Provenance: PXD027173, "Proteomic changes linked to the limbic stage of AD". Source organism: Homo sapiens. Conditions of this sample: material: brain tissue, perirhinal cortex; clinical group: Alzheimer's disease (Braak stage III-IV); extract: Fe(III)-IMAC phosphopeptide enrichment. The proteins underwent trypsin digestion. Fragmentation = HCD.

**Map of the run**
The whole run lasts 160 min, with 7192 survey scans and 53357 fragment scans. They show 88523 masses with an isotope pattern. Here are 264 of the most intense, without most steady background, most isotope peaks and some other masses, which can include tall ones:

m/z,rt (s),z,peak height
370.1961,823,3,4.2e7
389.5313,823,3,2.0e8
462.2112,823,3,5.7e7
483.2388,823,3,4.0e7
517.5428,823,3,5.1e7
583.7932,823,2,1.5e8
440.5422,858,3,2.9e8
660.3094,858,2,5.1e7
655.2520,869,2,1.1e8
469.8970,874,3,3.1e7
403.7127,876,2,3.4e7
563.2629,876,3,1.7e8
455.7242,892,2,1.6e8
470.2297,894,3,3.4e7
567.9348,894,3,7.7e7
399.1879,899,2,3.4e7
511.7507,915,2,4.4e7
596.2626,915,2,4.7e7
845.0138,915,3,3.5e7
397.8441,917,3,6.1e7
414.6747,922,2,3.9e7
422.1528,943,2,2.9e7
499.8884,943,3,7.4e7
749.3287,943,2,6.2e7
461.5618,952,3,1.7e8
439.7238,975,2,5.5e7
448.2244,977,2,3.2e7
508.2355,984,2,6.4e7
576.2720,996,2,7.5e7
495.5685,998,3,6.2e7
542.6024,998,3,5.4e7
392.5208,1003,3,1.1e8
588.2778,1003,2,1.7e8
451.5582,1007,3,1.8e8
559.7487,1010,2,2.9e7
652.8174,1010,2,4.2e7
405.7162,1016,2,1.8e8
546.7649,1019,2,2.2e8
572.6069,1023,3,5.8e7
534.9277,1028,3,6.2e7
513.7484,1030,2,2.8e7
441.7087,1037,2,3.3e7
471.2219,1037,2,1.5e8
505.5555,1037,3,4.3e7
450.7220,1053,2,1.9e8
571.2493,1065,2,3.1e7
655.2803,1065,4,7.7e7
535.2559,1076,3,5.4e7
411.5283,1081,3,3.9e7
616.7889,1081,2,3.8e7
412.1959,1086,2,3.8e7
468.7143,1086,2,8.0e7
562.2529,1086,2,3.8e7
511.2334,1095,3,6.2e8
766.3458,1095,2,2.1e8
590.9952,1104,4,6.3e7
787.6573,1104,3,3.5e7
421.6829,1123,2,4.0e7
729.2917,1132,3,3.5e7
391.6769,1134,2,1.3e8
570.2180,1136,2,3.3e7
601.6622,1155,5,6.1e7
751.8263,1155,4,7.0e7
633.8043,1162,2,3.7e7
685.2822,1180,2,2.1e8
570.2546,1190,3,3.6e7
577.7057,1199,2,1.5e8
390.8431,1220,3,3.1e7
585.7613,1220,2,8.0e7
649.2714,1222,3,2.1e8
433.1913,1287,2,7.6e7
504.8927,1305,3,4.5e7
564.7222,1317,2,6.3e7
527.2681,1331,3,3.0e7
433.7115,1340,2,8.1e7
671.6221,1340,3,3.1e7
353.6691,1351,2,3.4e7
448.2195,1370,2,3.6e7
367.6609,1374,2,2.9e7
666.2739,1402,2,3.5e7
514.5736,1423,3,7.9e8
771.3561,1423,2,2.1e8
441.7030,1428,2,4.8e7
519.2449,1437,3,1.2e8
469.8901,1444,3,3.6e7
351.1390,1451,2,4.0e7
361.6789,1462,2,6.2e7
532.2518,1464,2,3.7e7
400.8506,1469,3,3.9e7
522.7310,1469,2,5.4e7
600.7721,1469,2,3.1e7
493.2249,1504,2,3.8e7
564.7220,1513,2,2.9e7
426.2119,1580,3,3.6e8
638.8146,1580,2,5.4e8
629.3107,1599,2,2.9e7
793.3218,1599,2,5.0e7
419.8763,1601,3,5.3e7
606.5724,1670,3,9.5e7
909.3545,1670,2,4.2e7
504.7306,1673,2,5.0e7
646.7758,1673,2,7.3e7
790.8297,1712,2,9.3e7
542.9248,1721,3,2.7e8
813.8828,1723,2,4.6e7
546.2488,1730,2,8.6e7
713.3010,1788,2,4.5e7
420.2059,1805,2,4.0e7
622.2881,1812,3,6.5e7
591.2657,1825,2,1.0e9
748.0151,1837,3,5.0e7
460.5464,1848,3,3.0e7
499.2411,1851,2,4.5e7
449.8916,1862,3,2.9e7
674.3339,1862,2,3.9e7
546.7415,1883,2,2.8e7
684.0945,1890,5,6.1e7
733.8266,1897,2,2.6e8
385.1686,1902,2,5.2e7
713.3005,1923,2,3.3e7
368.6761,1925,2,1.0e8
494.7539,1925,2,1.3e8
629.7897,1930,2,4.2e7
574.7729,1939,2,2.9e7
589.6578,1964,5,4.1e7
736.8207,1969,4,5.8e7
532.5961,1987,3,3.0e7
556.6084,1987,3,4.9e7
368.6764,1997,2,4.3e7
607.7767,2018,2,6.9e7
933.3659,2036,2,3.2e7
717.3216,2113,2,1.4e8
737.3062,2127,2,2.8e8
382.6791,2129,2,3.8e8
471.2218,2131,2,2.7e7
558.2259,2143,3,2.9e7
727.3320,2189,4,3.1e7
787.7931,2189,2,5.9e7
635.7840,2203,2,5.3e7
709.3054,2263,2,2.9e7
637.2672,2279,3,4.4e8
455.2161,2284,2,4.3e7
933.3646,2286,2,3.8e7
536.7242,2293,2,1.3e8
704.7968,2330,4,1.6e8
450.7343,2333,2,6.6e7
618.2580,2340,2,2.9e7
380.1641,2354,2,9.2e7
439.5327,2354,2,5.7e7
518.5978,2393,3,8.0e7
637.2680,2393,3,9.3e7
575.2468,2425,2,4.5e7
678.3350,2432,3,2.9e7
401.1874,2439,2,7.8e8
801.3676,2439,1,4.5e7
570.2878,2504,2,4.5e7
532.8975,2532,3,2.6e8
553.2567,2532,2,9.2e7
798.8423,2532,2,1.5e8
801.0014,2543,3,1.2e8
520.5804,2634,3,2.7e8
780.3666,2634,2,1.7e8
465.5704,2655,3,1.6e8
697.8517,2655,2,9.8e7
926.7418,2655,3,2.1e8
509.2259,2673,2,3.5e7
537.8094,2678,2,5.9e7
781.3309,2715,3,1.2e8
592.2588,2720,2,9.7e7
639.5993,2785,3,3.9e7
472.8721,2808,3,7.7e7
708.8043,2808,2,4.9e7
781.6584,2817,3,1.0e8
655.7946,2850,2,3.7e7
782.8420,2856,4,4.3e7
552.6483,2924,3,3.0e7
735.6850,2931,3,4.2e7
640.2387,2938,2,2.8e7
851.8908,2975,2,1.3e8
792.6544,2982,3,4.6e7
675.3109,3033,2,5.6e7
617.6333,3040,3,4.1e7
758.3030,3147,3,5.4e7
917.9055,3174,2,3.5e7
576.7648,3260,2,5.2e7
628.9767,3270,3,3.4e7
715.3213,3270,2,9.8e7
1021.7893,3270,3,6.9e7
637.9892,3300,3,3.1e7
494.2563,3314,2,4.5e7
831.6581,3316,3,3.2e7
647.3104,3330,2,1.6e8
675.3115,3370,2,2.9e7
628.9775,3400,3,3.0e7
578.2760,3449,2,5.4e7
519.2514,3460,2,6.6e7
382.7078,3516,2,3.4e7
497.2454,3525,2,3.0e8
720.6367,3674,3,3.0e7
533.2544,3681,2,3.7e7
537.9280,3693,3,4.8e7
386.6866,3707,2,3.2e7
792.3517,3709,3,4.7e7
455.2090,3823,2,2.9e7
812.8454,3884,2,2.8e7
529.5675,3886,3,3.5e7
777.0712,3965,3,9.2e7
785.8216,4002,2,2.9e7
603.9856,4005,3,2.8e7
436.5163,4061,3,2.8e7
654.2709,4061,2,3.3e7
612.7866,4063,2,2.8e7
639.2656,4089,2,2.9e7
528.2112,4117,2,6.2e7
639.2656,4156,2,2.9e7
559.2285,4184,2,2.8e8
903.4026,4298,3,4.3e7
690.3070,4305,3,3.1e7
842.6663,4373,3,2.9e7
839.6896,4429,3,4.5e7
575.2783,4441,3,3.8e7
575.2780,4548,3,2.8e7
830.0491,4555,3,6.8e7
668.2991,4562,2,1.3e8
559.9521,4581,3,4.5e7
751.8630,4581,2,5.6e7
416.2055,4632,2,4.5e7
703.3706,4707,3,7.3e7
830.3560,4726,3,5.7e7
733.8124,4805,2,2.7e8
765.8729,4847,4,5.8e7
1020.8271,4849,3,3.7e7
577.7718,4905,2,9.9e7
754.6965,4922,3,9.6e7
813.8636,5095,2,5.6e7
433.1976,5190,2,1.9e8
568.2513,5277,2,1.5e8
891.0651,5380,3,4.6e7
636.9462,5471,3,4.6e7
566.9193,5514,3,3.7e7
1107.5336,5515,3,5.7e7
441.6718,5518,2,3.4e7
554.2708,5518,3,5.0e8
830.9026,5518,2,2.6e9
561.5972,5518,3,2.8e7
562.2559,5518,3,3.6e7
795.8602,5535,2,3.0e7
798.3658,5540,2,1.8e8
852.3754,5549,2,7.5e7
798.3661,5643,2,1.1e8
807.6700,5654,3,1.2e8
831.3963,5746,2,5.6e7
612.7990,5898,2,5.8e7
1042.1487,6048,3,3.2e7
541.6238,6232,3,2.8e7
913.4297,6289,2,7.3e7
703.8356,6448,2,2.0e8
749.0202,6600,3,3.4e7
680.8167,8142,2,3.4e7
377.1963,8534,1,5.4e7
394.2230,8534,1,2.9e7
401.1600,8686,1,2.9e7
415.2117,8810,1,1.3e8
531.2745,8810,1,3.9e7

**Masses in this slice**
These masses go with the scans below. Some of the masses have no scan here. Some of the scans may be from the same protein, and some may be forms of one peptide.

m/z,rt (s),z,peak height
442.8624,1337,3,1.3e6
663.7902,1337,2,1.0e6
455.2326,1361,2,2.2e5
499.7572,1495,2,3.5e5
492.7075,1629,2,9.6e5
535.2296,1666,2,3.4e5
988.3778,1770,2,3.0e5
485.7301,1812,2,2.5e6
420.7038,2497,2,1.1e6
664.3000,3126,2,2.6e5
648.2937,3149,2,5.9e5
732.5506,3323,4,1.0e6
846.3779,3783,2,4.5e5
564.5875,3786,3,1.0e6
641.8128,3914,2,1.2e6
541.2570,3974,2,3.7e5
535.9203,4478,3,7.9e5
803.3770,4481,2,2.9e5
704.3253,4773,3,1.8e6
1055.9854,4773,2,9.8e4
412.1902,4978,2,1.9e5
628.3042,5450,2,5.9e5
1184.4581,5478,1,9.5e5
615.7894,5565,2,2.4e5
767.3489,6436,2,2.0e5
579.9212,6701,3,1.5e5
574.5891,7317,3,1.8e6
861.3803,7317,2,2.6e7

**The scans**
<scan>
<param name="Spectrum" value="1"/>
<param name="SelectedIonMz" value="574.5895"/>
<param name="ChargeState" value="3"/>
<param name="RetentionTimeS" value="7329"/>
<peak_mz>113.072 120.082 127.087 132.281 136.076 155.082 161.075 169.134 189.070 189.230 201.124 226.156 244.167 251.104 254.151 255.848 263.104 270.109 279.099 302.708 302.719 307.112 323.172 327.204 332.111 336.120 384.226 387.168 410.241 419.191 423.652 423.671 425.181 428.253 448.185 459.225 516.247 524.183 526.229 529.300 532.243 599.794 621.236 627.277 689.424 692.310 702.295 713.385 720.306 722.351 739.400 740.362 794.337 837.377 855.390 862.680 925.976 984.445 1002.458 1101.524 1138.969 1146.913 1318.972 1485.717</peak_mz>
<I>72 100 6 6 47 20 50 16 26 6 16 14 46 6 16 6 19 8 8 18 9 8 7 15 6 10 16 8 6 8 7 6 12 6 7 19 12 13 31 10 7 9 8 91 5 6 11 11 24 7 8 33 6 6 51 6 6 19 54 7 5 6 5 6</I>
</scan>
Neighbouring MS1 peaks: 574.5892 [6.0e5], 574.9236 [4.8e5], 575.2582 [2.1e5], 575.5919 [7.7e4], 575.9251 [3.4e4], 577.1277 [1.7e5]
Best match: GMYDGPVFDLTTT(ph)PK
How sure: confident, 99%
Next best: none found
From: Dihydropyrimidinase-related protein 3 (DPYSL3, Q14195)
Identified fragments:
- y2, 244.167
- y3, 425.181
- y4, 526.229
- y5, 627.277
- y6, 740.362
- y7, 855.390
- y8, 1002.458
- y9, 1101.524
- y10++, 599.794
- b2, 189.070
- b5, 524.183
- b6, 621.236
- b7, 720.306
- y2-H2O, 226.156
- y3-H3PO4, 327.204
- y4-H3PO4, 428.253
- y5-H3PO4, 529.300
- y6-H2O, 722.351
- y7-H2O, 837.377
- y7-H2O++, 419.191
- y8-H2O, 984.445
- b7-H2O, 702.295
- a2, 161.075
- a7, 692.310
- GP-CO internal, 127.087
- GP internal, 155.082
- YD-CO internal, 251.104
- GPV internal, 254.151
- FD internal, 263.104
- DGP internal, 270.109
- YD internal, 279.099
- YDG internal, 336.120
- PVFD internal, 459.225
- Imm-F, 120.082
- Imm-Y, 136.076

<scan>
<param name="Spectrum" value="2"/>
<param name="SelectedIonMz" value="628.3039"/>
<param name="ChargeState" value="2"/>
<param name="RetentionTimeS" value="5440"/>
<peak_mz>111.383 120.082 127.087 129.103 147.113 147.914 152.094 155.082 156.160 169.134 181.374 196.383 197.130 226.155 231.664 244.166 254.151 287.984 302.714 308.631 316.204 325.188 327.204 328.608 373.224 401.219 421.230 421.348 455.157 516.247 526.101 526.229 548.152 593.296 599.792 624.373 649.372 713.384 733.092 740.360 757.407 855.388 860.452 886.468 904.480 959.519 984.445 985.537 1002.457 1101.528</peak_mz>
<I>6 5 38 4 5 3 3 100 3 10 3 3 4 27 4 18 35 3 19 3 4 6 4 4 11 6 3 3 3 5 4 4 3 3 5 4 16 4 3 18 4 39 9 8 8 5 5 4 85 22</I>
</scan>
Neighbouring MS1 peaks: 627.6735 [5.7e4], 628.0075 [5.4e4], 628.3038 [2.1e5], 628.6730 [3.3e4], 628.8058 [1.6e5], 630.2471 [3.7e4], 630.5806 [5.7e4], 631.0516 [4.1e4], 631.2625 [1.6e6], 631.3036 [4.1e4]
Compared with scan 1, the neutral mass is about 466.15 Da lighter. Recurring here: that scan's y2, y4, y6, y7, y8, y9 and y10++. Shifted by that mass: that scan's b6 to 155.082 (b2 here), b7 to 254.151 (b3 here).
Best match: GPVFDLTTT(ph)PK
How sure: probable, 85%
Next best: GPVFDLTT(ph)TPK [unlikely, 15%]
Positional isomers that this scan does not fully resolve.
From: Dihydropyrimidinase-related protein 3 (DPYSL3, Q14195)
Identified fragments under the best match:
- y1, 147.113
- y2, 244.166
- y4, 526.229
- y6, 740.360
- y7, 855.388
- y8, 1002.457
- y9, 1101.528
- y10++, 599.792
- b2, 155.082
- b3, 254.151
- b4, 401.219
- b5, 516.247
- y1-H2O, 129.103
- y3-H3PO4, 327.204
- y7-H3PO4, 757.407
- y8-H3PO4, 904.480
- y8-H2O, 984.445
- a2, 127.087
- a3, 226.155
- a4, 373.224
- PV-CO internal, 169.134
- PV internal, 197.130
- Imm-F, 120.082

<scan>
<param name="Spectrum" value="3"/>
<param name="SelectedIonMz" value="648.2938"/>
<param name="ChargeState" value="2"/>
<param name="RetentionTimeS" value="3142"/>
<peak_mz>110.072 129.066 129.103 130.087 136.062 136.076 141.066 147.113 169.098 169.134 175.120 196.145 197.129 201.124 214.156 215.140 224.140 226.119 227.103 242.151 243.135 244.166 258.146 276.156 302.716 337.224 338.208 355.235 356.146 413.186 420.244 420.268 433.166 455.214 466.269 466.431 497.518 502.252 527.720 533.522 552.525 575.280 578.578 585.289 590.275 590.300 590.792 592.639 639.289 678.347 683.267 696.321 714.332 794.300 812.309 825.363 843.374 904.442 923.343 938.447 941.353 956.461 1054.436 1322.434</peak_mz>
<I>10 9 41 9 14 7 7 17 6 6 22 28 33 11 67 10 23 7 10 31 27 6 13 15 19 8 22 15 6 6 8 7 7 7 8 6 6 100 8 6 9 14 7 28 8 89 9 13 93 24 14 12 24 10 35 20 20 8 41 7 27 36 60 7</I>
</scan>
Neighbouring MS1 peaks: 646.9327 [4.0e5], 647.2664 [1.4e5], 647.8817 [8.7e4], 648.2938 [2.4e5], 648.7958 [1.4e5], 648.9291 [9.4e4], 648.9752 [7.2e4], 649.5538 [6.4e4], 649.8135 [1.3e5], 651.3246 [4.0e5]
Best match: QLLEET(ph)PEEK
How sure: confident, 99%
Next best: none found
From: Platelet-activating factor acetylhydrolase IB subunit alpha2 (PAFAH1B2, P68402)
Identified fragments:
- y1, 147.113
- y2, 276.156
- y4, 502.252
- y5, 683.267
- y6, 812.309
- y7, 941.353
- y8, 1054.436
- y8++, 527.720
- b2, 242.151
- b3, 355.235
- y1-H2O, 129.103
- y1-NH3, 130.087
- y2-H2O, 258.146
- y5-H3PO4, 585.289
- y6-H3PO4, 714.332
- y6-H2O, 794.300
- y7-H3PO4, 843.374
- y7-H2O, 923.343
- y8-H3PO4, 956.461
- b2-H2O, 224.140
- b3-H2O, 337.224
- b3-NH3, 338.208
- b4-H2O, 466.269
- a2, 214.156
- p-H2O++, 639.289
- LE-CO internal, 215.140
- PE internal, 227.103
- LE internal, 243.135
- PEE internal, 356.146

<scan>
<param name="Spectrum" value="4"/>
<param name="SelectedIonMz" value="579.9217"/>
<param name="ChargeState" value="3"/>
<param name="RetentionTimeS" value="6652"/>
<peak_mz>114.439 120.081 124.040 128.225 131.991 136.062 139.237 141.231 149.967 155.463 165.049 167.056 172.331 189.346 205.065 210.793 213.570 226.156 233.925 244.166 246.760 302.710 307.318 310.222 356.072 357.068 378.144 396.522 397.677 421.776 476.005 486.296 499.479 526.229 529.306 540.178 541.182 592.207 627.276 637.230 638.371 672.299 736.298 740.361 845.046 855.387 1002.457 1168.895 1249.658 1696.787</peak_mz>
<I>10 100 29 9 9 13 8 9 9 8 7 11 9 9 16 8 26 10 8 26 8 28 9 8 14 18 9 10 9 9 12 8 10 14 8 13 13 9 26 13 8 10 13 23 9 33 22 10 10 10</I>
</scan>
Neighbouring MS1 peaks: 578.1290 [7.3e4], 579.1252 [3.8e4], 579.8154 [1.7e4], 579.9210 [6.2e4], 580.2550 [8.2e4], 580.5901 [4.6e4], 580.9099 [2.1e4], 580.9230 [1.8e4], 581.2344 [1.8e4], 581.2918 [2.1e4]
Against scan 1, this peptide measures about 16.00 Da heavier. The peaks in common include that scan's y2, y4, y5, y6, y7 and y8. Moved by the same mass: that scan's b2 to 205.065, b5 to 540.178, b6 to 637.230, b7 to 736.298.
Best match: GM(ox)YDGPVFDLTTT(ph)PK
How sure: likely, 80%
Next best: GM(ox)YDGPVFDLTT(ph)TPK [unlikely, 15%]
Positional isomers that this scan does not fully resolve.
From: Dihydropyrimidinase-related protein 3 (DPYSL3, Q14195)
Identified fragments under the best match:
- y2, 244.166
- y4, 526.229
- y5, 627.276
- y6, 740.361
- y7, 855.387
- y8, 1002.457
- b2, 205.065
- b5, 540.178
- b6, 637.230
- b7, 736.298
- y2-H2O, 226.156
- b7-CH4SO, 672.299
- Imm-F, 120.081

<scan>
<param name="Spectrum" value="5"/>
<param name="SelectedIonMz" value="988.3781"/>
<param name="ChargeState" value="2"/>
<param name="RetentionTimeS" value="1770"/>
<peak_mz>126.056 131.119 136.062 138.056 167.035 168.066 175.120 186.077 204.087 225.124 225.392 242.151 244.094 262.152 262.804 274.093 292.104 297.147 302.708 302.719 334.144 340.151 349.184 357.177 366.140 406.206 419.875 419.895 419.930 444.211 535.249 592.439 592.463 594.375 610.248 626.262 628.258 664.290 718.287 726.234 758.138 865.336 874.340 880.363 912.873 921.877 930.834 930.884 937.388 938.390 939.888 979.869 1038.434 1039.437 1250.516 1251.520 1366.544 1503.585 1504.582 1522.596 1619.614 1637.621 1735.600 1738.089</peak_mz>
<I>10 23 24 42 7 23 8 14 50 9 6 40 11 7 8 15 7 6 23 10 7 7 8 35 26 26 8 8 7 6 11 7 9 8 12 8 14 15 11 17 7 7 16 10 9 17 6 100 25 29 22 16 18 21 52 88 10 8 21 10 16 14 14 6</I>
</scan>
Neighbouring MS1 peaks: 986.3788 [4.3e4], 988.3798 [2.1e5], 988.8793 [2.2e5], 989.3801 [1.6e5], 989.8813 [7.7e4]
Best match: LQDSS(ph)DPDTGSEEEGSSR
How sure: probable, 95%
Next best: none found
From: Rho guanine nucleotide exchange factor 2 (ARHGEF2, Q92974)
Identified fragments:
- y1, 175.120
- y2, 262.152
- y3, 349.184
- y4, 406.206
- y5, 535.249
- y6, 664.290
- y8, 880.363
- y9, 937.388
- y10, 1038.434
- y12, 1250.516
- b2, 242.151
- b3, 357.177
- b4, 444.211
- b6, 726.234
- b2-NH3, 225.124
- b3-NH3, 340.151
- b6-H3PO4, 628.258
- p-NH3++, 979.869
- y9 isotope, 938.390
- y10 isotope, 1039.437

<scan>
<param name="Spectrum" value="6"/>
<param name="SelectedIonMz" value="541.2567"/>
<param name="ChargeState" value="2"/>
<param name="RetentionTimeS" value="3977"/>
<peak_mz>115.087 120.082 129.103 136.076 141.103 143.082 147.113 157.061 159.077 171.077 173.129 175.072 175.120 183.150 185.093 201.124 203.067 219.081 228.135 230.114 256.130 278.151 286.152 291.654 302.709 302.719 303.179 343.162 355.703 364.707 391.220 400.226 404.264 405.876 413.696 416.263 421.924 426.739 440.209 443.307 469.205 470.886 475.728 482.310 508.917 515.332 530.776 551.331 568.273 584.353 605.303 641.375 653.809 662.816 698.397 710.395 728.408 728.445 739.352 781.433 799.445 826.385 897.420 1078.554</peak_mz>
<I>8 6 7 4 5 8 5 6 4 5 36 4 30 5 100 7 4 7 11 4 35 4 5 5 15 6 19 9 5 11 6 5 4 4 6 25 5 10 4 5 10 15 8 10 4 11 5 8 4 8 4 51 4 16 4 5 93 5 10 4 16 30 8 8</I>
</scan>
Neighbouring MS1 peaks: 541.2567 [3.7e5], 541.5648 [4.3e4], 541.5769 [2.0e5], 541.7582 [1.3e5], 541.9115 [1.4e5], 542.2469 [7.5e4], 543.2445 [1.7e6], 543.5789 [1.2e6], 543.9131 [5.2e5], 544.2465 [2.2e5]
Best match: (ac)-AAASGS(ph)VLQR
How sure: confident, 99%
Next best: none found
From: Lysophospholipase-like protein 1 (LYPLAL1, Q5VWZ2)
Identified fragments:
- y1, 175.120
- y2, 303.179
- y3, 416.263
- y4, 515.332
- y6, 739.352
- y7, 826.385
- y7++, 413.696
- y8, 897.420
- b2, 185.093
- b3, 256.130
- b4, 343.162
- y2-NH3, 286.152
- y5-H3PO4, 584.353
- y6-H3PO4, 641.375
- y7-H3PO4, 728.408
- y7-H3PO4++, 364.707
- y8-H3PO4, 799.445
- y8-H3PO4++, 400.226
- y8-H2O++, 440.209
- y9-H2O++, 475.728
- b6-H3PO4, 469.205
- b7-H3PO4, 568.273
- a3, 228.135
- AA-CO internal, 115.087
- AA internal, 143.082
- AS internal, 159.077
- AAS internal, 230.114

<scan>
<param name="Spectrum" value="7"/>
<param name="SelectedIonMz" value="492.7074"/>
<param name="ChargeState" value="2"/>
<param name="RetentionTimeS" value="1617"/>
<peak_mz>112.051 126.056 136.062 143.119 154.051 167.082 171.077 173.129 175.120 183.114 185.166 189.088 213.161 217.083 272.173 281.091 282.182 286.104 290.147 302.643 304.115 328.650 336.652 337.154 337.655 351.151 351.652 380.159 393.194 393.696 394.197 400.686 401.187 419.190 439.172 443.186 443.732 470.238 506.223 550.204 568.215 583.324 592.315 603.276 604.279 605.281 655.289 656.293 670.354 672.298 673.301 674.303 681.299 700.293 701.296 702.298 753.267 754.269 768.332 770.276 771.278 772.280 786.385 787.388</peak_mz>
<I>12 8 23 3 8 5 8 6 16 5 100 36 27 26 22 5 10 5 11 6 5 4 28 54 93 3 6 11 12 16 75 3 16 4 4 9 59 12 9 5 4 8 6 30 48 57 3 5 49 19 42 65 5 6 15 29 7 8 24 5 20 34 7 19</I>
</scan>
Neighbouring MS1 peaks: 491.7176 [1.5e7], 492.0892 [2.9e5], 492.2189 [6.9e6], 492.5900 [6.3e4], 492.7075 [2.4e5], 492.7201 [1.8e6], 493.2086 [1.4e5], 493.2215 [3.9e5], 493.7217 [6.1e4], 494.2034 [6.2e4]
Best match: SESLES(ph)PR
How sure: confident, 99%
Next best: none found
From: Rho guanine nucleotide exchange factor 2 (ARHGEF2, Q92974)
Identified fragments:
- y1, 175.120
- y2, 272.173
- y3, 439.172
- y4, 568.215
- y5, 681.299
- y6, 768.332
- b2, 217.083
- b3, 304.115
- y4-H3PO4, 470.238
- y4-H2O, 550.204
- y5-H3PO4, 583.324
- y6-H3PO4, 670.354
- b3-H2O, 286.104
- a2, 189.088

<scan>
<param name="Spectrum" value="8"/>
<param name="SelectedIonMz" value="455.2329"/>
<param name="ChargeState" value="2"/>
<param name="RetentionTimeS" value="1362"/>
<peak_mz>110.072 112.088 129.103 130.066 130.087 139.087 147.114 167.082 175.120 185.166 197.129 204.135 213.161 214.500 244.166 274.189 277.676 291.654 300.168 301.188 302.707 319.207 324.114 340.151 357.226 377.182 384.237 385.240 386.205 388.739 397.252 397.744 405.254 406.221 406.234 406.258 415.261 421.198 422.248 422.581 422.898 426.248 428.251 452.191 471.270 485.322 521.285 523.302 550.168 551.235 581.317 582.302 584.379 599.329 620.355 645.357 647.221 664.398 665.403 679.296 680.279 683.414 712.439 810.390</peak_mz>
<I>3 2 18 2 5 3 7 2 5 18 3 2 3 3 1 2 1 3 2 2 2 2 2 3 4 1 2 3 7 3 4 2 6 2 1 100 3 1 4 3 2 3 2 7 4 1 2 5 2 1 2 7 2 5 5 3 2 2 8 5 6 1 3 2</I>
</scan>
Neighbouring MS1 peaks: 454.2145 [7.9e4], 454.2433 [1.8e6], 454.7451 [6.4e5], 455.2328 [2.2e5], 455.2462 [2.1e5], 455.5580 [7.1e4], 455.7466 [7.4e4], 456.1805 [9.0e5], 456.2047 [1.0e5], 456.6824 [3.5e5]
Best match: VIQQS(ph)VR
How sure: probable, 85%
Next best: none found
From: Rho guanine nucleotide exchange factor 2 (ARHGEF2, Q92974)
Identified fragments:
- y1, 175.120
- y2, 274.189
- y6, 810.390
- b2, 213.161
- y4-H3PO4, 471.270
- y4-H2O, 551.235
- y5-H3PO4, 599.329
- y5-H2O, 679.296
- y5-NH3, 680.279
- y5-H3PO4++, 300.168
- y5-H2O++, 340.151
- a2, 185.166
- Imm-R-NH3, 112.088

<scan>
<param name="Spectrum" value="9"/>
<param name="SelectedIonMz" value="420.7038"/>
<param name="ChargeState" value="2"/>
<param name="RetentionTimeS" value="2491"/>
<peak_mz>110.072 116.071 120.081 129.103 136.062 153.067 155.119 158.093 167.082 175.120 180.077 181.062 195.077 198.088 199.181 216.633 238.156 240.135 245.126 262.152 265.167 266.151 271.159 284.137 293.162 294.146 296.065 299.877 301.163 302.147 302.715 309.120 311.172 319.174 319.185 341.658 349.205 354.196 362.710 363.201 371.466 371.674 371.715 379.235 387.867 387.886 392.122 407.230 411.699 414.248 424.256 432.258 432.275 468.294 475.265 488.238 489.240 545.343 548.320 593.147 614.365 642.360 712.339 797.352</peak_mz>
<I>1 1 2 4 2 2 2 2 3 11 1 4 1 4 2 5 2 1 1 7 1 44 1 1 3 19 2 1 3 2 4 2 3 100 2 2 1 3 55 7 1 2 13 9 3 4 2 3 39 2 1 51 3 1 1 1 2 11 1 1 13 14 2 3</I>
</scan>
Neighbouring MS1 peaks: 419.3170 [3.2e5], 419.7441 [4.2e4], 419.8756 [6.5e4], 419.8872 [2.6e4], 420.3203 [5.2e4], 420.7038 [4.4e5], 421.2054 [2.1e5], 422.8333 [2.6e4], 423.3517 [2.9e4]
Best match: QS(ph)LLGSR
How sure: confident, 99%
Next best: none found
From: Rho guanine nucleotide exchange factor 2 (ARHGEF2, Q92974)
Identified fragments:
- y1, 175.120
- y2, 262.152
- y3, 319.174
- y4, 432.258
- y4++, 216.633
- y5, 545.343
- y6, 712.339
- b2, 296.065
- y1-NH3, 158.093
- y2-NH3, 245.126
- y3-H2O, 301.163
- y3-NH3, 302.147
- y4-H2O, 414.248
- y6-H3PO4, 614.365
- b2-H3PO4, 198.088
- b3-H3PO4, 311.172
- b3-NH3, 392.122
- b4-H3PO4, 424.256
- p-H3PO4++, 371.715
- p-H2O++, 411.699

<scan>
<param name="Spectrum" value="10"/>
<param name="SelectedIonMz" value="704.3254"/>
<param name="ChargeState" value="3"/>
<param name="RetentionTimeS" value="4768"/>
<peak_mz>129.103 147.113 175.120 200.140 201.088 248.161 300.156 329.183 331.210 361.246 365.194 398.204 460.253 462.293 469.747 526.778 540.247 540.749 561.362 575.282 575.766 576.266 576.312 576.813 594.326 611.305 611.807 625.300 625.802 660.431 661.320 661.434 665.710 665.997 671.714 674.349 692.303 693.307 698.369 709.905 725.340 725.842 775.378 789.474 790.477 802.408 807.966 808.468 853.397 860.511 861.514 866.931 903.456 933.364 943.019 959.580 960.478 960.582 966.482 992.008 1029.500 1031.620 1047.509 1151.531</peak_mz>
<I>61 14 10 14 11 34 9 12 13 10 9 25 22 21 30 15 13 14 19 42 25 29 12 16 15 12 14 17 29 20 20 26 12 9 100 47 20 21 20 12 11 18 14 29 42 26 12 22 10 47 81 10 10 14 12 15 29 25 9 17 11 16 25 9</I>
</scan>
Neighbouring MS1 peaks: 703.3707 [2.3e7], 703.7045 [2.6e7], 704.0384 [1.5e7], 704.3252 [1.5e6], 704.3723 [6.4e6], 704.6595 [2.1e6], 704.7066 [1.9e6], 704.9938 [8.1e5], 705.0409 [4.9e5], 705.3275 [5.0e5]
Best match: NLHQS(ph)GFSLSGTQVDEGVR
How sure: probable, 90%
Next best: NLHQSGFS(ph)LSGTQVDEGVR [unlikely, 10%]
Positional isomers that this scan does not fully resolve.
From: Dihydropyrimidinase-related protein 3 (DPYSL3, Q14195)
Identified fragments under the best match:
- y1, 175.120
- y3, 331.210
- y4, 460.253
- y5, 575.282
- y6, 674.349
- y7, 802.408
- y8, 903.456
- y9, 960.478
- y10, 1047.509
- b3, 365.194
- y10-H2O, 1029.500
- b8-H3PO4, 853.397
- b8-H2O, 933.364
- b9-H3PO4, 966.482
- a2, 200.140
- TQV internal, 329.183

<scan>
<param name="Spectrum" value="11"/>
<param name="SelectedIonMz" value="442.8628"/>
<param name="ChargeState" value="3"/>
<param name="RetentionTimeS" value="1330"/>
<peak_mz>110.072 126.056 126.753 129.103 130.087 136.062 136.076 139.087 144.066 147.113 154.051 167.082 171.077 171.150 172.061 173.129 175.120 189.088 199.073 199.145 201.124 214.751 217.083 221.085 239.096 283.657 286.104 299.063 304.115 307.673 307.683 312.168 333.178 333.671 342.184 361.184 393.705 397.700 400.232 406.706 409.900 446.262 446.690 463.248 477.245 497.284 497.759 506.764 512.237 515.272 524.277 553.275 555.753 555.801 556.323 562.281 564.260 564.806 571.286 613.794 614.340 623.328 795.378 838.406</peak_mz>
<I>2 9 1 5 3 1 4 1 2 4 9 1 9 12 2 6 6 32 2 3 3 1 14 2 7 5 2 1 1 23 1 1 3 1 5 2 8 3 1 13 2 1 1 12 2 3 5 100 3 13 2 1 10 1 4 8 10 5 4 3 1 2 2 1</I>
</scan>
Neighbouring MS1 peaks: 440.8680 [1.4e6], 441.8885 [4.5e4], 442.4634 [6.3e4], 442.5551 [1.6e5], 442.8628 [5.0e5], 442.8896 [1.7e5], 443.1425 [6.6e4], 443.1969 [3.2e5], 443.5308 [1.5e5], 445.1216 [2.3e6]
Against scan 7, this peptide measures about 342.17 Da heavier. The peaks in common include that scan's b2, b3 and y1. Moved by the same mass: scan 7's y2 to 614.340 (y5 here).
Best match: SESLES(ph)PRGER
How sure: confident, 99%
Next best: none found
From: Rho guanine nucleotide exchange factor 2 (ARHGEF2, Q92974)
Identified fragments:
- y1, 175.120
- y3, 361.184
- y5, 614.340
- y5++, 307.673
- y8++, 512.237
- y9++, 555.753
- b2, 217.083
- b3, 304.115
- y6-H3PO4++, 342.184
- y7-H3PO4++, 406.706
- y7-H2O++, 446.690
- y8-H3PO4++, 463.248
- y9-H3PO4++, 506.764
- y10-H3PO4++, 571.286
- b2-H2O, 199.073
- b3-H2O, 286.104
- a2, 189.088
- SL-CO internal, 173.129
- SL internal, 201.124

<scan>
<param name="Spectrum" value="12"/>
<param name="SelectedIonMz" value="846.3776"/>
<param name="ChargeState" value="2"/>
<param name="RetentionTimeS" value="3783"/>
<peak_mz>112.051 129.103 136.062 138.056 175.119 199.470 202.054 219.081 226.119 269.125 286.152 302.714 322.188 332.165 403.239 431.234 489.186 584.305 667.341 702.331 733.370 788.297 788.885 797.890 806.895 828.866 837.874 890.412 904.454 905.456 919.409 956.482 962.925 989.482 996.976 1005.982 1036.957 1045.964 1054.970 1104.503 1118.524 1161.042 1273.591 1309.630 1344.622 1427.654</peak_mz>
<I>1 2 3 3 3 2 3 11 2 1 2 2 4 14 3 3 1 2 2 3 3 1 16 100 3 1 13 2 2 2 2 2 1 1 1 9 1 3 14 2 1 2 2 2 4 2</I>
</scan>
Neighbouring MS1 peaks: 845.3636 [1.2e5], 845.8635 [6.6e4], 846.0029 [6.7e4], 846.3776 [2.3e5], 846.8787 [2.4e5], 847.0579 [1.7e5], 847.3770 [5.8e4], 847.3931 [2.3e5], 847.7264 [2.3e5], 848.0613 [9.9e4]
Best match: ERPSSAIYPSDS(ph)FR
How sure: probable, 85%
Next best: ERPSSAIYPS(ph)DSFR [unlikely, 5%]
Positional isomers that this scan does not fully resolve.
From: Rho guanine nucleotide exchange factor 2 (ARHGEF2, Q92974)
Identified fragments under the best match:
- y1, 175.119
- y2, 322.188
- y3, 489.186
- y6, 788.297
- b2, 286.152
- b8, 904.454
- b2-NH3, 269.125
- b8 isotope, 905.456

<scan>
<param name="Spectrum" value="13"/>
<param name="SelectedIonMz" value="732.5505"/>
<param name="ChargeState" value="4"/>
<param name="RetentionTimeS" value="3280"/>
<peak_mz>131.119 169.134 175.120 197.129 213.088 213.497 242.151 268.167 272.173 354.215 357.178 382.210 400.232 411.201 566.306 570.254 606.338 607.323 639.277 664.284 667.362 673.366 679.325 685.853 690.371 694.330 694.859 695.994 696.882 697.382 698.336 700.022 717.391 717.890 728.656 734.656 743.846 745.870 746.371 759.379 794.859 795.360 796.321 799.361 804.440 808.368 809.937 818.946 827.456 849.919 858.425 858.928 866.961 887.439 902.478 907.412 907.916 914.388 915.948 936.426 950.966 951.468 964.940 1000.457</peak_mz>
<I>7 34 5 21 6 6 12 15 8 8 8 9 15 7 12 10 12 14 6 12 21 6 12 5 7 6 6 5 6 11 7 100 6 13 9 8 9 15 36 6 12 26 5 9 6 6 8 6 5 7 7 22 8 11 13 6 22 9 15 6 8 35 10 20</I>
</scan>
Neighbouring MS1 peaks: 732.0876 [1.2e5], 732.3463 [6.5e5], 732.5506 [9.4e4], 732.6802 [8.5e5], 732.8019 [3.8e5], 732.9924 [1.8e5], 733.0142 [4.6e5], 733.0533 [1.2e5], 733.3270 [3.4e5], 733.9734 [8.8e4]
Best match: LQDSSDPDTGS(ph)EEEGSSRLS(ph)PPHSPR
How sure: unlikely, 10%
Next best: LQDS(ph)SDPDTGSEEEGSSRLS(ph)PPHSPR [unlikely, 10%]; LQDS(ph)SDPDTGSEEEGSS(ph)RLSPPHSPR [unlikely, 10%]; LQDSSDPDTGS(ph)EEEGSS(ph)RLSPPHSPR [unlikely, 10%]
Positional isomers that this scan does not fully resolve.
From: Rho guanine nucleotide exchange factor 2 (ARHGEF2, Q92974), if the peptide is right
Identified fragments under the best match:
- y1, 175.120
- y2, 272.173
- y6, 690.371
- y12++, 679.325
- y13++, 743.846
- y14++, 808.368
- b2, 242.151
- b3, 357.178
- y13-H3PO4++, 694.859
- y14-H2O++, 799.361

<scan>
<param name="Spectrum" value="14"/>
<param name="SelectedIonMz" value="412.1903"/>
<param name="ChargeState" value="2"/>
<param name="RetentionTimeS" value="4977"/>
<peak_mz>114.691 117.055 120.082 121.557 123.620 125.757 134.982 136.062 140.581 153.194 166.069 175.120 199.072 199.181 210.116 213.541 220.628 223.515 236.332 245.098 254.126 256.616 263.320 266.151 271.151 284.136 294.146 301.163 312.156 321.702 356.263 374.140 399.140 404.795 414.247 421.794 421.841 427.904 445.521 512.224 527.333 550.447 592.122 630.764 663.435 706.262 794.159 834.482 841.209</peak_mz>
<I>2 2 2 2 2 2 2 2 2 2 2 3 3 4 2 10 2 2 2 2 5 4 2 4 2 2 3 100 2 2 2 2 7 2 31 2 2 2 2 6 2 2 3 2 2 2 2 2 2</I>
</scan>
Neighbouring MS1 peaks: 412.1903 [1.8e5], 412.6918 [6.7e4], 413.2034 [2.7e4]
Best match: (pyro)-QSLLGS(ph)R
How sure: probable, 95%
Next best: none found
From: Rho guanine nucleotide exchange factor 2 (ARHGEF2, Q92974)
Identified fragments:
- y1, 175.120
- y3, 399.140
- y4, 512.224
- y4++, 256.616
- b2, 199.072
- b3, 312.156
- y3-H3PO4, 301.163
- y4-H3PO4, 414.247
- y5-H3PO4, 527.333
- b3-H2O, 294.146

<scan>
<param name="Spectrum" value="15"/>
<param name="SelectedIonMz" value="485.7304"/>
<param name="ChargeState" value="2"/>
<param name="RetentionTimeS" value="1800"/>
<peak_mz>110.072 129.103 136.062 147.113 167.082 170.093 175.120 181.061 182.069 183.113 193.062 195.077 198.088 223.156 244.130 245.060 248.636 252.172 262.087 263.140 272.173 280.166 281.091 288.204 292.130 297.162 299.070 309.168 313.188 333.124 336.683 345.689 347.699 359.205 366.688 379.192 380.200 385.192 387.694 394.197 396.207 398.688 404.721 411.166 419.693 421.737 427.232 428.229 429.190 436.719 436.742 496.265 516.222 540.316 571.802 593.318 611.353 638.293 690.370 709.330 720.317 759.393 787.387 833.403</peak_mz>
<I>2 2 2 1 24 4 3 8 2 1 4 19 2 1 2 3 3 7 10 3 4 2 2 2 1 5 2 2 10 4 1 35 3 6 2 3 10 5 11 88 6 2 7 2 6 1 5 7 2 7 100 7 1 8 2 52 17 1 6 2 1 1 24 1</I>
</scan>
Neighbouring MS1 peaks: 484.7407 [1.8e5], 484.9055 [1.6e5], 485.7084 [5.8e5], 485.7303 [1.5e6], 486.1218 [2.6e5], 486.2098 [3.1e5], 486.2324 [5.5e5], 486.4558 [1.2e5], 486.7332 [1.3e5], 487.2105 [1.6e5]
Best match: LS(ph)PPHSPR
How sure: confident, 99%
Next best: none found
From: Rho guanine nucleotide exchange factor 2 (ARHGEF2, Q92974)
Identified fragments:
- y1, 175.120
- y2, 272.173
- y3, 359.205
- y4, 496.265
- y4++, 248.636
- y5, 593.318
- y5++, 297.162
- y6, 690.370
- y6++, 345.689
- y7++, 429.190
- b2, 281.091
- y6-H2O++, 336.683
- y7-H3PO4, 759.393
- y7-H3PO4++, 380.200
- b2-H3PO4, 183.113
- b3-H3PO4, 280.166
- p-H3PO4++, 436.742
- Imm-H, 110.072

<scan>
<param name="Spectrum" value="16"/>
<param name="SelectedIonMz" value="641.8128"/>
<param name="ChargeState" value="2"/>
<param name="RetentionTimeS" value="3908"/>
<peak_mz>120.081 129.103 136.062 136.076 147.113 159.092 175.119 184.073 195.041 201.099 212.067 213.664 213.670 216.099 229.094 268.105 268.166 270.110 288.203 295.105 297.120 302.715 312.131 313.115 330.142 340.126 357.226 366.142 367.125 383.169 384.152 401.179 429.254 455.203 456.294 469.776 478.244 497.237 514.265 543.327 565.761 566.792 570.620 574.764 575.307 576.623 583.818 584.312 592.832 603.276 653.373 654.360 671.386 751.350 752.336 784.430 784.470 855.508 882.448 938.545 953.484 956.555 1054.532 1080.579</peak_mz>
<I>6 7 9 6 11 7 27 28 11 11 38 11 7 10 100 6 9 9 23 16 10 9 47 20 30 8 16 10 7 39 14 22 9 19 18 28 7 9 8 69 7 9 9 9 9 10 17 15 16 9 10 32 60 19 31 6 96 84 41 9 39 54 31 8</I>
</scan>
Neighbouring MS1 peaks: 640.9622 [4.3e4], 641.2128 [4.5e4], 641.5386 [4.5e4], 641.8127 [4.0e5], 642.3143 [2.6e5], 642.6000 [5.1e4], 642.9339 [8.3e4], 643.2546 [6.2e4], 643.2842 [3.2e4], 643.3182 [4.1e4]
Best match: NNTALQSVS(ph)LR
How sure: confident, 99%
Next best: none found
From: Rho guanine nucleotide exchange factor 2 (ARHGEF2, Q92974)
Identified fragments:
- y1, 175.119
- y2, 288.203
- y3, 455.203
- y7, 882.448
- y8, 953.484
- y9, 1054.532
- b2, 229.094
- b3, 330.142
- b4, 401.179
- b5, 514.265
- y3-H3PO4, 357.226
- y4-H3PO4, 456.294
- y5-H3PO4, 543.327
- y6-H3PO4, 671.386
- y6-H2O, 751.350
- y6-NH3, 752.336
- y7-H3PO4, 784.470
- y8-H3PO4, 855.508
- y9-H3PO4, 956.555
- b2-NH3, 212.067
- b3-H2O, 312.131
- b3-NH3, 313.115
- b4-H2O, 383.169
- b4-NH3, 384.152
- b5-NH3, 497.237
- a2, 201.099
- NT internal, 216.099

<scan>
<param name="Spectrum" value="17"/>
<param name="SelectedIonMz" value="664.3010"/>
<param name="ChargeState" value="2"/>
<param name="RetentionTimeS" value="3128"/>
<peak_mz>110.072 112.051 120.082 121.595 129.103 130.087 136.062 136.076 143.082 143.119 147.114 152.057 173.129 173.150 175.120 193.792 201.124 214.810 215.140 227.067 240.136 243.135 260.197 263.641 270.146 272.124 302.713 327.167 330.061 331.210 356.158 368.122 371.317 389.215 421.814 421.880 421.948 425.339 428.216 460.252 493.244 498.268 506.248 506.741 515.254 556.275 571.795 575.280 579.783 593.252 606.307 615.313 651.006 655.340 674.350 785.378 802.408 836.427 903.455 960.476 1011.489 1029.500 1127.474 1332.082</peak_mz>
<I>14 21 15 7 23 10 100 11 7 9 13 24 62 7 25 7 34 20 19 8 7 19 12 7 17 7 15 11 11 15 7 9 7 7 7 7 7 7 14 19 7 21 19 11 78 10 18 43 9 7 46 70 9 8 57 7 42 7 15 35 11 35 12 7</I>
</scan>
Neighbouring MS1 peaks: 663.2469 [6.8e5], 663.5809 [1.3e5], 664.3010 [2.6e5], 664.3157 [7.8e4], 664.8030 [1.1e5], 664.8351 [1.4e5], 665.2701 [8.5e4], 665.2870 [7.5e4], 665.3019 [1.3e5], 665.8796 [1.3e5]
Relative to scan 10, this peptide measures about 783.37 Da lighter. The peaks in common include scan 10's y1, y3, y4, y5, y6, y7, y8 and y9.
Best match: SLS(ph)GTQVDEGVR
How sure: confident, 99%
Next best: none found
From: Dihydropyrimidinase-related protein 3 (DPYSL3, Q14195)
Identified fragments:
- y1, 175.120
- y3, 331.210
- y4, 460.252
- y5, 575.280
- y6, 674.350
- y7, 802.408
- y8, 903.455
- y9, 960.476
- y10, 1127.474
- b2, 201.124
- b3, 368.122
- y7-NH3, 785.378
- y10-H3PO4, 1029.500
- y10-H3PO4++, 515.254
- y11-H3PO4++, 571.795
- b3-H3PO4, 270.146
- b4-H3PO4, 327.167
- b5-H3PO4, 428.216
- b6-H3PO4, 556.275
- b7-H3PO4, 655.340
- a2, 173.129
- p-H3PO4++, 615.313

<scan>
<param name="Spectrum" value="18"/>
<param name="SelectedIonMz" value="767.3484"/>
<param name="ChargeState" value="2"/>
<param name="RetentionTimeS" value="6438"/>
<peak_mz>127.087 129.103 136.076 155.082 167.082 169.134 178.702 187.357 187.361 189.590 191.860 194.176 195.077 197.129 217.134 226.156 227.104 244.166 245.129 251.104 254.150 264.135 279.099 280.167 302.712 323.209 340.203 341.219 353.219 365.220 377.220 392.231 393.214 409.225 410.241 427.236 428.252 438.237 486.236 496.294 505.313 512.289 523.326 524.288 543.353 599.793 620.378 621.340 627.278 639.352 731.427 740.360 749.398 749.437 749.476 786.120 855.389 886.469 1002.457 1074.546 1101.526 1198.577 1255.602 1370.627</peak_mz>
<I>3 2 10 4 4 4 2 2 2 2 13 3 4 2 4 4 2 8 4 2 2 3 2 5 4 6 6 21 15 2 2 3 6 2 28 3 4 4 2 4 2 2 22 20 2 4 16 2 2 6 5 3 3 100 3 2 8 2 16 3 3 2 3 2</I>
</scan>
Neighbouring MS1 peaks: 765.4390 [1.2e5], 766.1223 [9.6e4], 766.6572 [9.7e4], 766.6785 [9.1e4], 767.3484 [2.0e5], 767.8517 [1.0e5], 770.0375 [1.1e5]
Against scan 1, this peptide measures about 188.06 Da lighter. Recurring here: scan 1's y2, y5, y6, y7, y8, y9 and y10++.
Best match: YDGPVFDLTTT(ph)PK
How sure: likely, 70%
Next best: YDGPVFDLTT(ph)TPK [unlikely, 20%]; YDGPVFDLT(ph)TTPK [unlikely, 5%]
Positional isomers that this scan does not fully resolve.
From: Dihydropyrimidinase-related protein 3 (DPYSL3, Q14195)
Identified fragments under the best match:
- y2, 244.166
- y5, 627.278
- y6, 740.360
- y7, 855.389
- y8, 1002.457
- y9, 1101.526
- y10, 1198.577
- y10++, 599.793
- y11, 1255.602
- y12, 1370.627
- b2, 279.099
- y1-H2O, 129.103
- y2-H2O, 226.156
- y4-H3PO4, 428.252
- a2, 251.104
- Imm-Y, 136.076

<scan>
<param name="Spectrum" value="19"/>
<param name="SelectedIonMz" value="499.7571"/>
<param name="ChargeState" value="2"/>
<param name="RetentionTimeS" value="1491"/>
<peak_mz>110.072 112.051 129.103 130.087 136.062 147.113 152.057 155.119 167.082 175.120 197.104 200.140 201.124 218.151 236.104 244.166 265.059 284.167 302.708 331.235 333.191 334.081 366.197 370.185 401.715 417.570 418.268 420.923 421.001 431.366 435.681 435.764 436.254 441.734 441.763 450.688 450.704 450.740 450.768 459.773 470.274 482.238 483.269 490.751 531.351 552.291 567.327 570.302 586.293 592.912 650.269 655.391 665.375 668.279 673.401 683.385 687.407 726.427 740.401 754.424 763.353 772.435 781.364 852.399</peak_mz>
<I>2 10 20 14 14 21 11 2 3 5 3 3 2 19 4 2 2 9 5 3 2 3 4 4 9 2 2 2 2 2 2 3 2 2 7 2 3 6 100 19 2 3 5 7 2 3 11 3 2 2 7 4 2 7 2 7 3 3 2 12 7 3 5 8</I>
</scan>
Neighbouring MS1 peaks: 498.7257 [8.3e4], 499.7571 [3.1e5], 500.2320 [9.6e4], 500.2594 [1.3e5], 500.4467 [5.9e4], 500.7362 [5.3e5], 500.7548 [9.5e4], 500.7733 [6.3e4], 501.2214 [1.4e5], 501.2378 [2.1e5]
Best match: GRSS(ph)LSLAK
How sure: possible, 55%
Next best: GRS(ph)SLSLAK [possible, 45%]
Positional isomers that this scan does not fully resolve.
From: Rho guanine nucleotide exchange factor 2 (ARHGEF2, Q92974)
Identified fragments under the best match:
- y1, 147.113
- y2, 218.151
- y3, 331.235
- y4, 418.268
- y5, 531.351
- b6, 668.279
- b7, 781.364
- b8, 852.399
- y1-H2O, 129.103
- y1-NH3, 130.087
- y2-H2O, 200.140
- y2-NH3, 201.124
- y7-H3PO4, 687.407
- b2-NH3, 197.104
- b4-H3PO4, 370.185
- b5-H3PO4, 483.269
- b6-H3PO4, 570.302
- b6-H2O, 650.269
- b7-H3PO4, 683.385
- b7-H2O, 763.353
- b8-H3PO4, 754.424
- p-H3PO4++, 450.768
- p-H2O++, 490.751

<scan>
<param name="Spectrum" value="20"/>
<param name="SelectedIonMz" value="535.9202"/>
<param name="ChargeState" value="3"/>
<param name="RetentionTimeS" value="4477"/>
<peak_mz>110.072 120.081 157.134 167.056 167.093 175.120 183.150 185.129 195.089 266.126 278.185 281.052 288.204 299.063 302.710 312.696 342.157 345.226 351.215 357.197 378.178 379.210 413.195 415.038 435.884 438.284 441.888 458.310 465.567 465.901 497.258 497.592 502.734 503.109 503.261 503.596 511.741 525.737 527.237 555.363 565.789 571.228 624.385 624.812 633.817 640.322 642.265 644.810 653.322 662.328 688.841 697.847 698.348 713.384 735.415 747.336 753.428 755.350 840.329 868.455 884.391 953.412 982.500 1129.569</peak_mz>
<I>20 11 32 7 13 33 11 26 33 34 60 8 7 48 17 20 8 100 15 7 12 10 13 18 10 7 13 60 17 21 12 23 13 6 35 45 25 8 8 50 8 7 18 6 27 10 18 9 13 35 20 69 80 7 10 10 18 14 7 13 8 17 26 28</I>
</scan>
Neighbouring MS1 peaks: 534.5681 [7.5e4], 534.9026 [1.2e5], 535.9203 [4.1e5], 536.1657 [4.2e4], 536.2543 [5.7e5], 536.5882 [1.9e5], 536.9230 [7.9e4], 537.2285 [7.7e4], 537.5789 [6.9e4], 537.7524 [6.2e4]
Best match: IAGHFNDES(ph)PLGLR
How sure: confident, 99%
Next best: none found
From: Rho guanine nucleotide exchange factor 2 (ARHGEF2, Q92974)
Identified fragments:
- y1, 175.120
- y2, 288.204
- y3, 345.226
- y4, 458.310
- y5, 555.363
- y5++, 278.185
- b2, 185.129
- b4, 379.210
- b6, 640.322
- b7, 755.350
- b7++, 378.178
- b8, 884.391
- y6-H3PO4, 624.385
- y6-H3PO4++, 312.696
- y7-H3PO4, 753.428
- y8-H3PO4, 868.455
- y9-H3PO4, 982.500
- y10-H3PO4, 1129.569
- y11-H3PO4++, 633.817
- y12-H3PO4++, 662.328
- y13-H3PO4++, 697.847
- b9-H3PO4, 953.412
- b10-H3PO4++, 525.737
- a2, 157.134
- a4, 351.215
- p-H3PO4+++, 503.261
- GH-CO internal, 167.093
- GH internal, 195.089
- AGH internal, 266.126
- GHF internal, 342.157
- AGHF internal, 413.195
- Imm-H, 110.072
- Imm-F, 120.081
- p-H3PO4+++ isotope, 503.596
- y13-H3PO4++ isotope, 698.348

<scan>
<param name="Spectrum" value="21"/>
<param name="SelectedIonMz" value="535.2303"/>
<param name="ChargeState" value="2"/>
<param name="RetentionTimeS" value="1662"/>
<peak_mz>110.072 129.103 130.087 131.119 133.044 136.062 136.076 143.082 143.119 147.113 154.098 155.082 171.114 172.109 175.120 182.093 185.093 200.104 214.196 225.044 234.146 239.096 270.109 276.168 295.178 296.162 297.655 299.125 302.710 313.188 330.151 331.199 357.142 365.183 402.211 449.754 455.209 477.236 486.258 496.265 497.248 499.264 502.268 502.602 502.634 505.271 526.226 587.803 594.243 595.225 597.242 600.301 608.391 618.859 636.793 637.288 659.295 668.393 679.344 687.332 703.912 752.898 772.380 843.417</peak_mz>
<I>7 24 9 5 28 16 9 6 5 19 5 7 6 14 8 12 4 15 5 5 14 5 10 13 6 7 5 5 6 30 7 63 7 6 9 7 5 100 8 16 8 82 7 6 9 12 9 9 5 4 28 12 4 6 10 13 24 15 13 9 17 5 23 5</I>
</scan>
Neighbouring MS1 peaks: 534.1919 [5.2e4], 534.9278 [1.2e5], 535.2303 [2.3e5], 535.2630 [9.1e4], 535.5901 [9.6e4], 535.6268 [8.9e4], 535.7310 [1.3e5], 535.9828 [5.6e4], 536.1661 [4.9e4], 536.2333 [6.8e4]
Best match: QALC(cam)PGS(ph)TR
How sure: probable, 95%
Next best: none found
From: Rho guanine nucleotide exchange factor 2 (ARHGEF2, Q92974)
Identified fragments:
- y1, 175.120
- y2, 276.168
- y5, 597.242
- y5++, 299.125
- b2, 200.104
- b3, 313.188
- y4-H3PO4, 402.211
- y5-H3PO4, 499.264
- y6-H3PO4, 659.295
- y6-H3PO4++, 330.151
- y7-H3PO4, 772.380
- y8-H3PO4, 843.417
- b2-H2O, 182.093
- b3-H2O, 295.178
- b3-NH3, 296.162
- b4-H2O, 455.209
- a2, 172.109
- p-H2O++, 526.226
- Imm-C(cam), 133.044

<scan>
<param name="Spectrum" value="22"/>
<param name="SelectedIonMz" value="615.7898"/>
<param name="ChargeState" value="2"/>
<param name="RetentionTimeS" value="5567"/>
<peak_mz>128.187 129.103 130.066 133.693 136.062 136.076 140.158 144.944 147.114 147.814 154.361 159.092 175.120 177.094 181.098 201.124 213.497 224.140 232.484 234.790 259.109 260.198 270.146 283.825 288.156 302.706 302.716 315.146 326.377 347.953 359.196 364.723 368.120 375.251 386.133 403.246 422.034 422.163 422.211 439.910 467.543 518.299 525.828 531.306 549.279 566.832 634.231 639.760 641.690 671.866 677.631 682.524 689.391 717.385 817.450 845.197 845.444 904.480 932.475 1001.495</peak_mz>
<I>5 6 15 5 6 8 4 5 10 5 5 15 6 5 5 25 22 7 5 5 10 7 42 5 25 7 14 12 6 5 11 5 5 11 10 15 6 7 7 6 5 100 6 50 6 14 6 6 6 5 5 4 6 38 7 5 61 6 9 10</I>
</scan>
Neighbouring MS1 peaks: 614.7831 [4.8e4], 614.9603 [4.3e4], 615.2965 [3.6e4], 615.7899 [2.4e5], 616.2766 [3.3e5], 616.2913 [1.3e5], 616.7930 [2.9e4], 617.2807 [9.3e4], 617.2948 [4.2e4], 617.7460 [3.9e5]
Best match: RFVQWQSS(ph)I
How sure: probable, 95%
Next best: none found
From: Protein tweety homolog 1 (TTYH1, Q9H313)
Identified fragments:
- y3, 386.133
- b3, 403.246
- b4, 531.306
- b5, 717.385
- b5++, 359.196
- b6, 845.444
- b7, 932.475
- y2-H3PO4, 201.124
- y3-H3PO4, 288.156
- y3-H2O, 368.120
- b8-H3PO4, 1001.495
- a3, 375.251
- a5, 689.391
- a6, 817.450
- a7, 904.480
- Imm-W, 159.092

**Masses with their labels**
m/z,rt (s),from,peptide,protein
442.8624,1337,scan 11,SESLES(ph)PRGER,ARHGEF2
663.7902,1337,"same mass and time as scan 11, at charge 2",SESLES(ph)PRGER,ARHGEF2
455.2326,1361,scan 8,VIQQS(ph)VR,ARHGEF2
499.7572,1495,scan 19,GRSS(ph)LSLAK (site uncertain),ARHGEF2
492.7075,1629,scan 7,SESLES(ph)PR,ARHGEF2
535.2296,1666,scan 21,QALC(cam)PGS(ph)TR,ARHGEF2
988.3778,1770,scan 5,LQDSS(ph)DPDTGSEEEGSSR,ARHGEF2
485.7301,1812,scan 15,LS(ph)PPHSPR,ARHGEF2
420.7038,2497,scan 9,QS(ph)LLGSR,ARHGEF2
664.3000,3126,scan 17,SLS(ph)GTQVDEGVR,DPYSL3
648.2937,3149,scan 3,QLLEET(ph)PEEK,PAFAH1B2
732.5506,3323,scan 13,LQDSSDPDTGS(ph)EEEGSSRLS(ph)PPHSPR (only a guess),"ARHGEF2, if the peptide is right"
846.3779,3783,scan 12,ERPSSAIYPSDS(ph)FR (site uncertain),ARHGEF2
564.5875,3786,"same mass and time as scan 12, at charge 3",ERPSSAIYPSDS(ph)FR (site uncertain),ARHGEF2
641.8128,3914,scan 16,NNTALQSVS(ph)LR,ARHGEF2
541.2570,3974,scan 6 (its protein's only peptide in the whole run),(ac)-AAASGS(ph)VLQR,LYPLAL1 (rests on one peptide)
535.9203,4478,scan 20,IAGHFNDES(ph)PLGLR,ARHGEF2
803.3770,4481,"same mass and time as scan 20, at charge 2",IAGHFNDES(ph)PLGLR,ARHGEF2
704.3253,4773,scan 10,NLHQS(ph)GFSLSGTQVDEGVR (site uncertain),DPYSL3
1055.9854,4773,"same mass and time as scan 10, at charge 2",NLHQS(ph)GFSLSGTQVDEGVR (site uncertain),DPYSL3
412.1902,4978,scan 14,(pyro)-QSLLGS(ph)R,ARHGEF2
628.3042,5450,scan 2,GPVFDLTTT(ph)PK (site uncertain),DPYSL3
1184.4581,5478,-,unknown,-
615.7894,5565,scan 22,RFVQWQSS(ph)I,TTYH1
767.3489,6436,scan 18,YDGPVFDLTTT(ph)PK (site uncertain),DPYSL3
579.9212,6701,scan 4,GM(ox)YDGPVFDLTTT(ph)PK (site uncertain),DPYSL3
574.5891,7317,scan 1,GMYDGPVFDLTTT(ph)PK,DPYSL3
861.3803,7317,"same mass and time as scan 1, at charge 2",GMYDGPVFDLTTT(ph)PK,DPYSL3

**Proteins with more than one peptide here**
- Scans 1, 2, 4, 10, 17 and 18: 5 peptides of Dihydropyrimidinase-related protein 3 (DPYSL3, Q14195). These scans cover residues 497-511 and 532-550 of its 570 residues.
- Scans 5, 7, 8, 9, 11, 12, 14, 15, 16, 19, 20 and 21: 11 peptides of Rho guanine nucleotide exchange factor 2 (ARHGEF2, Q92974). These scans cover residues 101-111, 118-138, 140-148, 155-168, 303-311, 565-571, 643-653 and 937-962 of its 986 residues. Scan 13 may belong here too.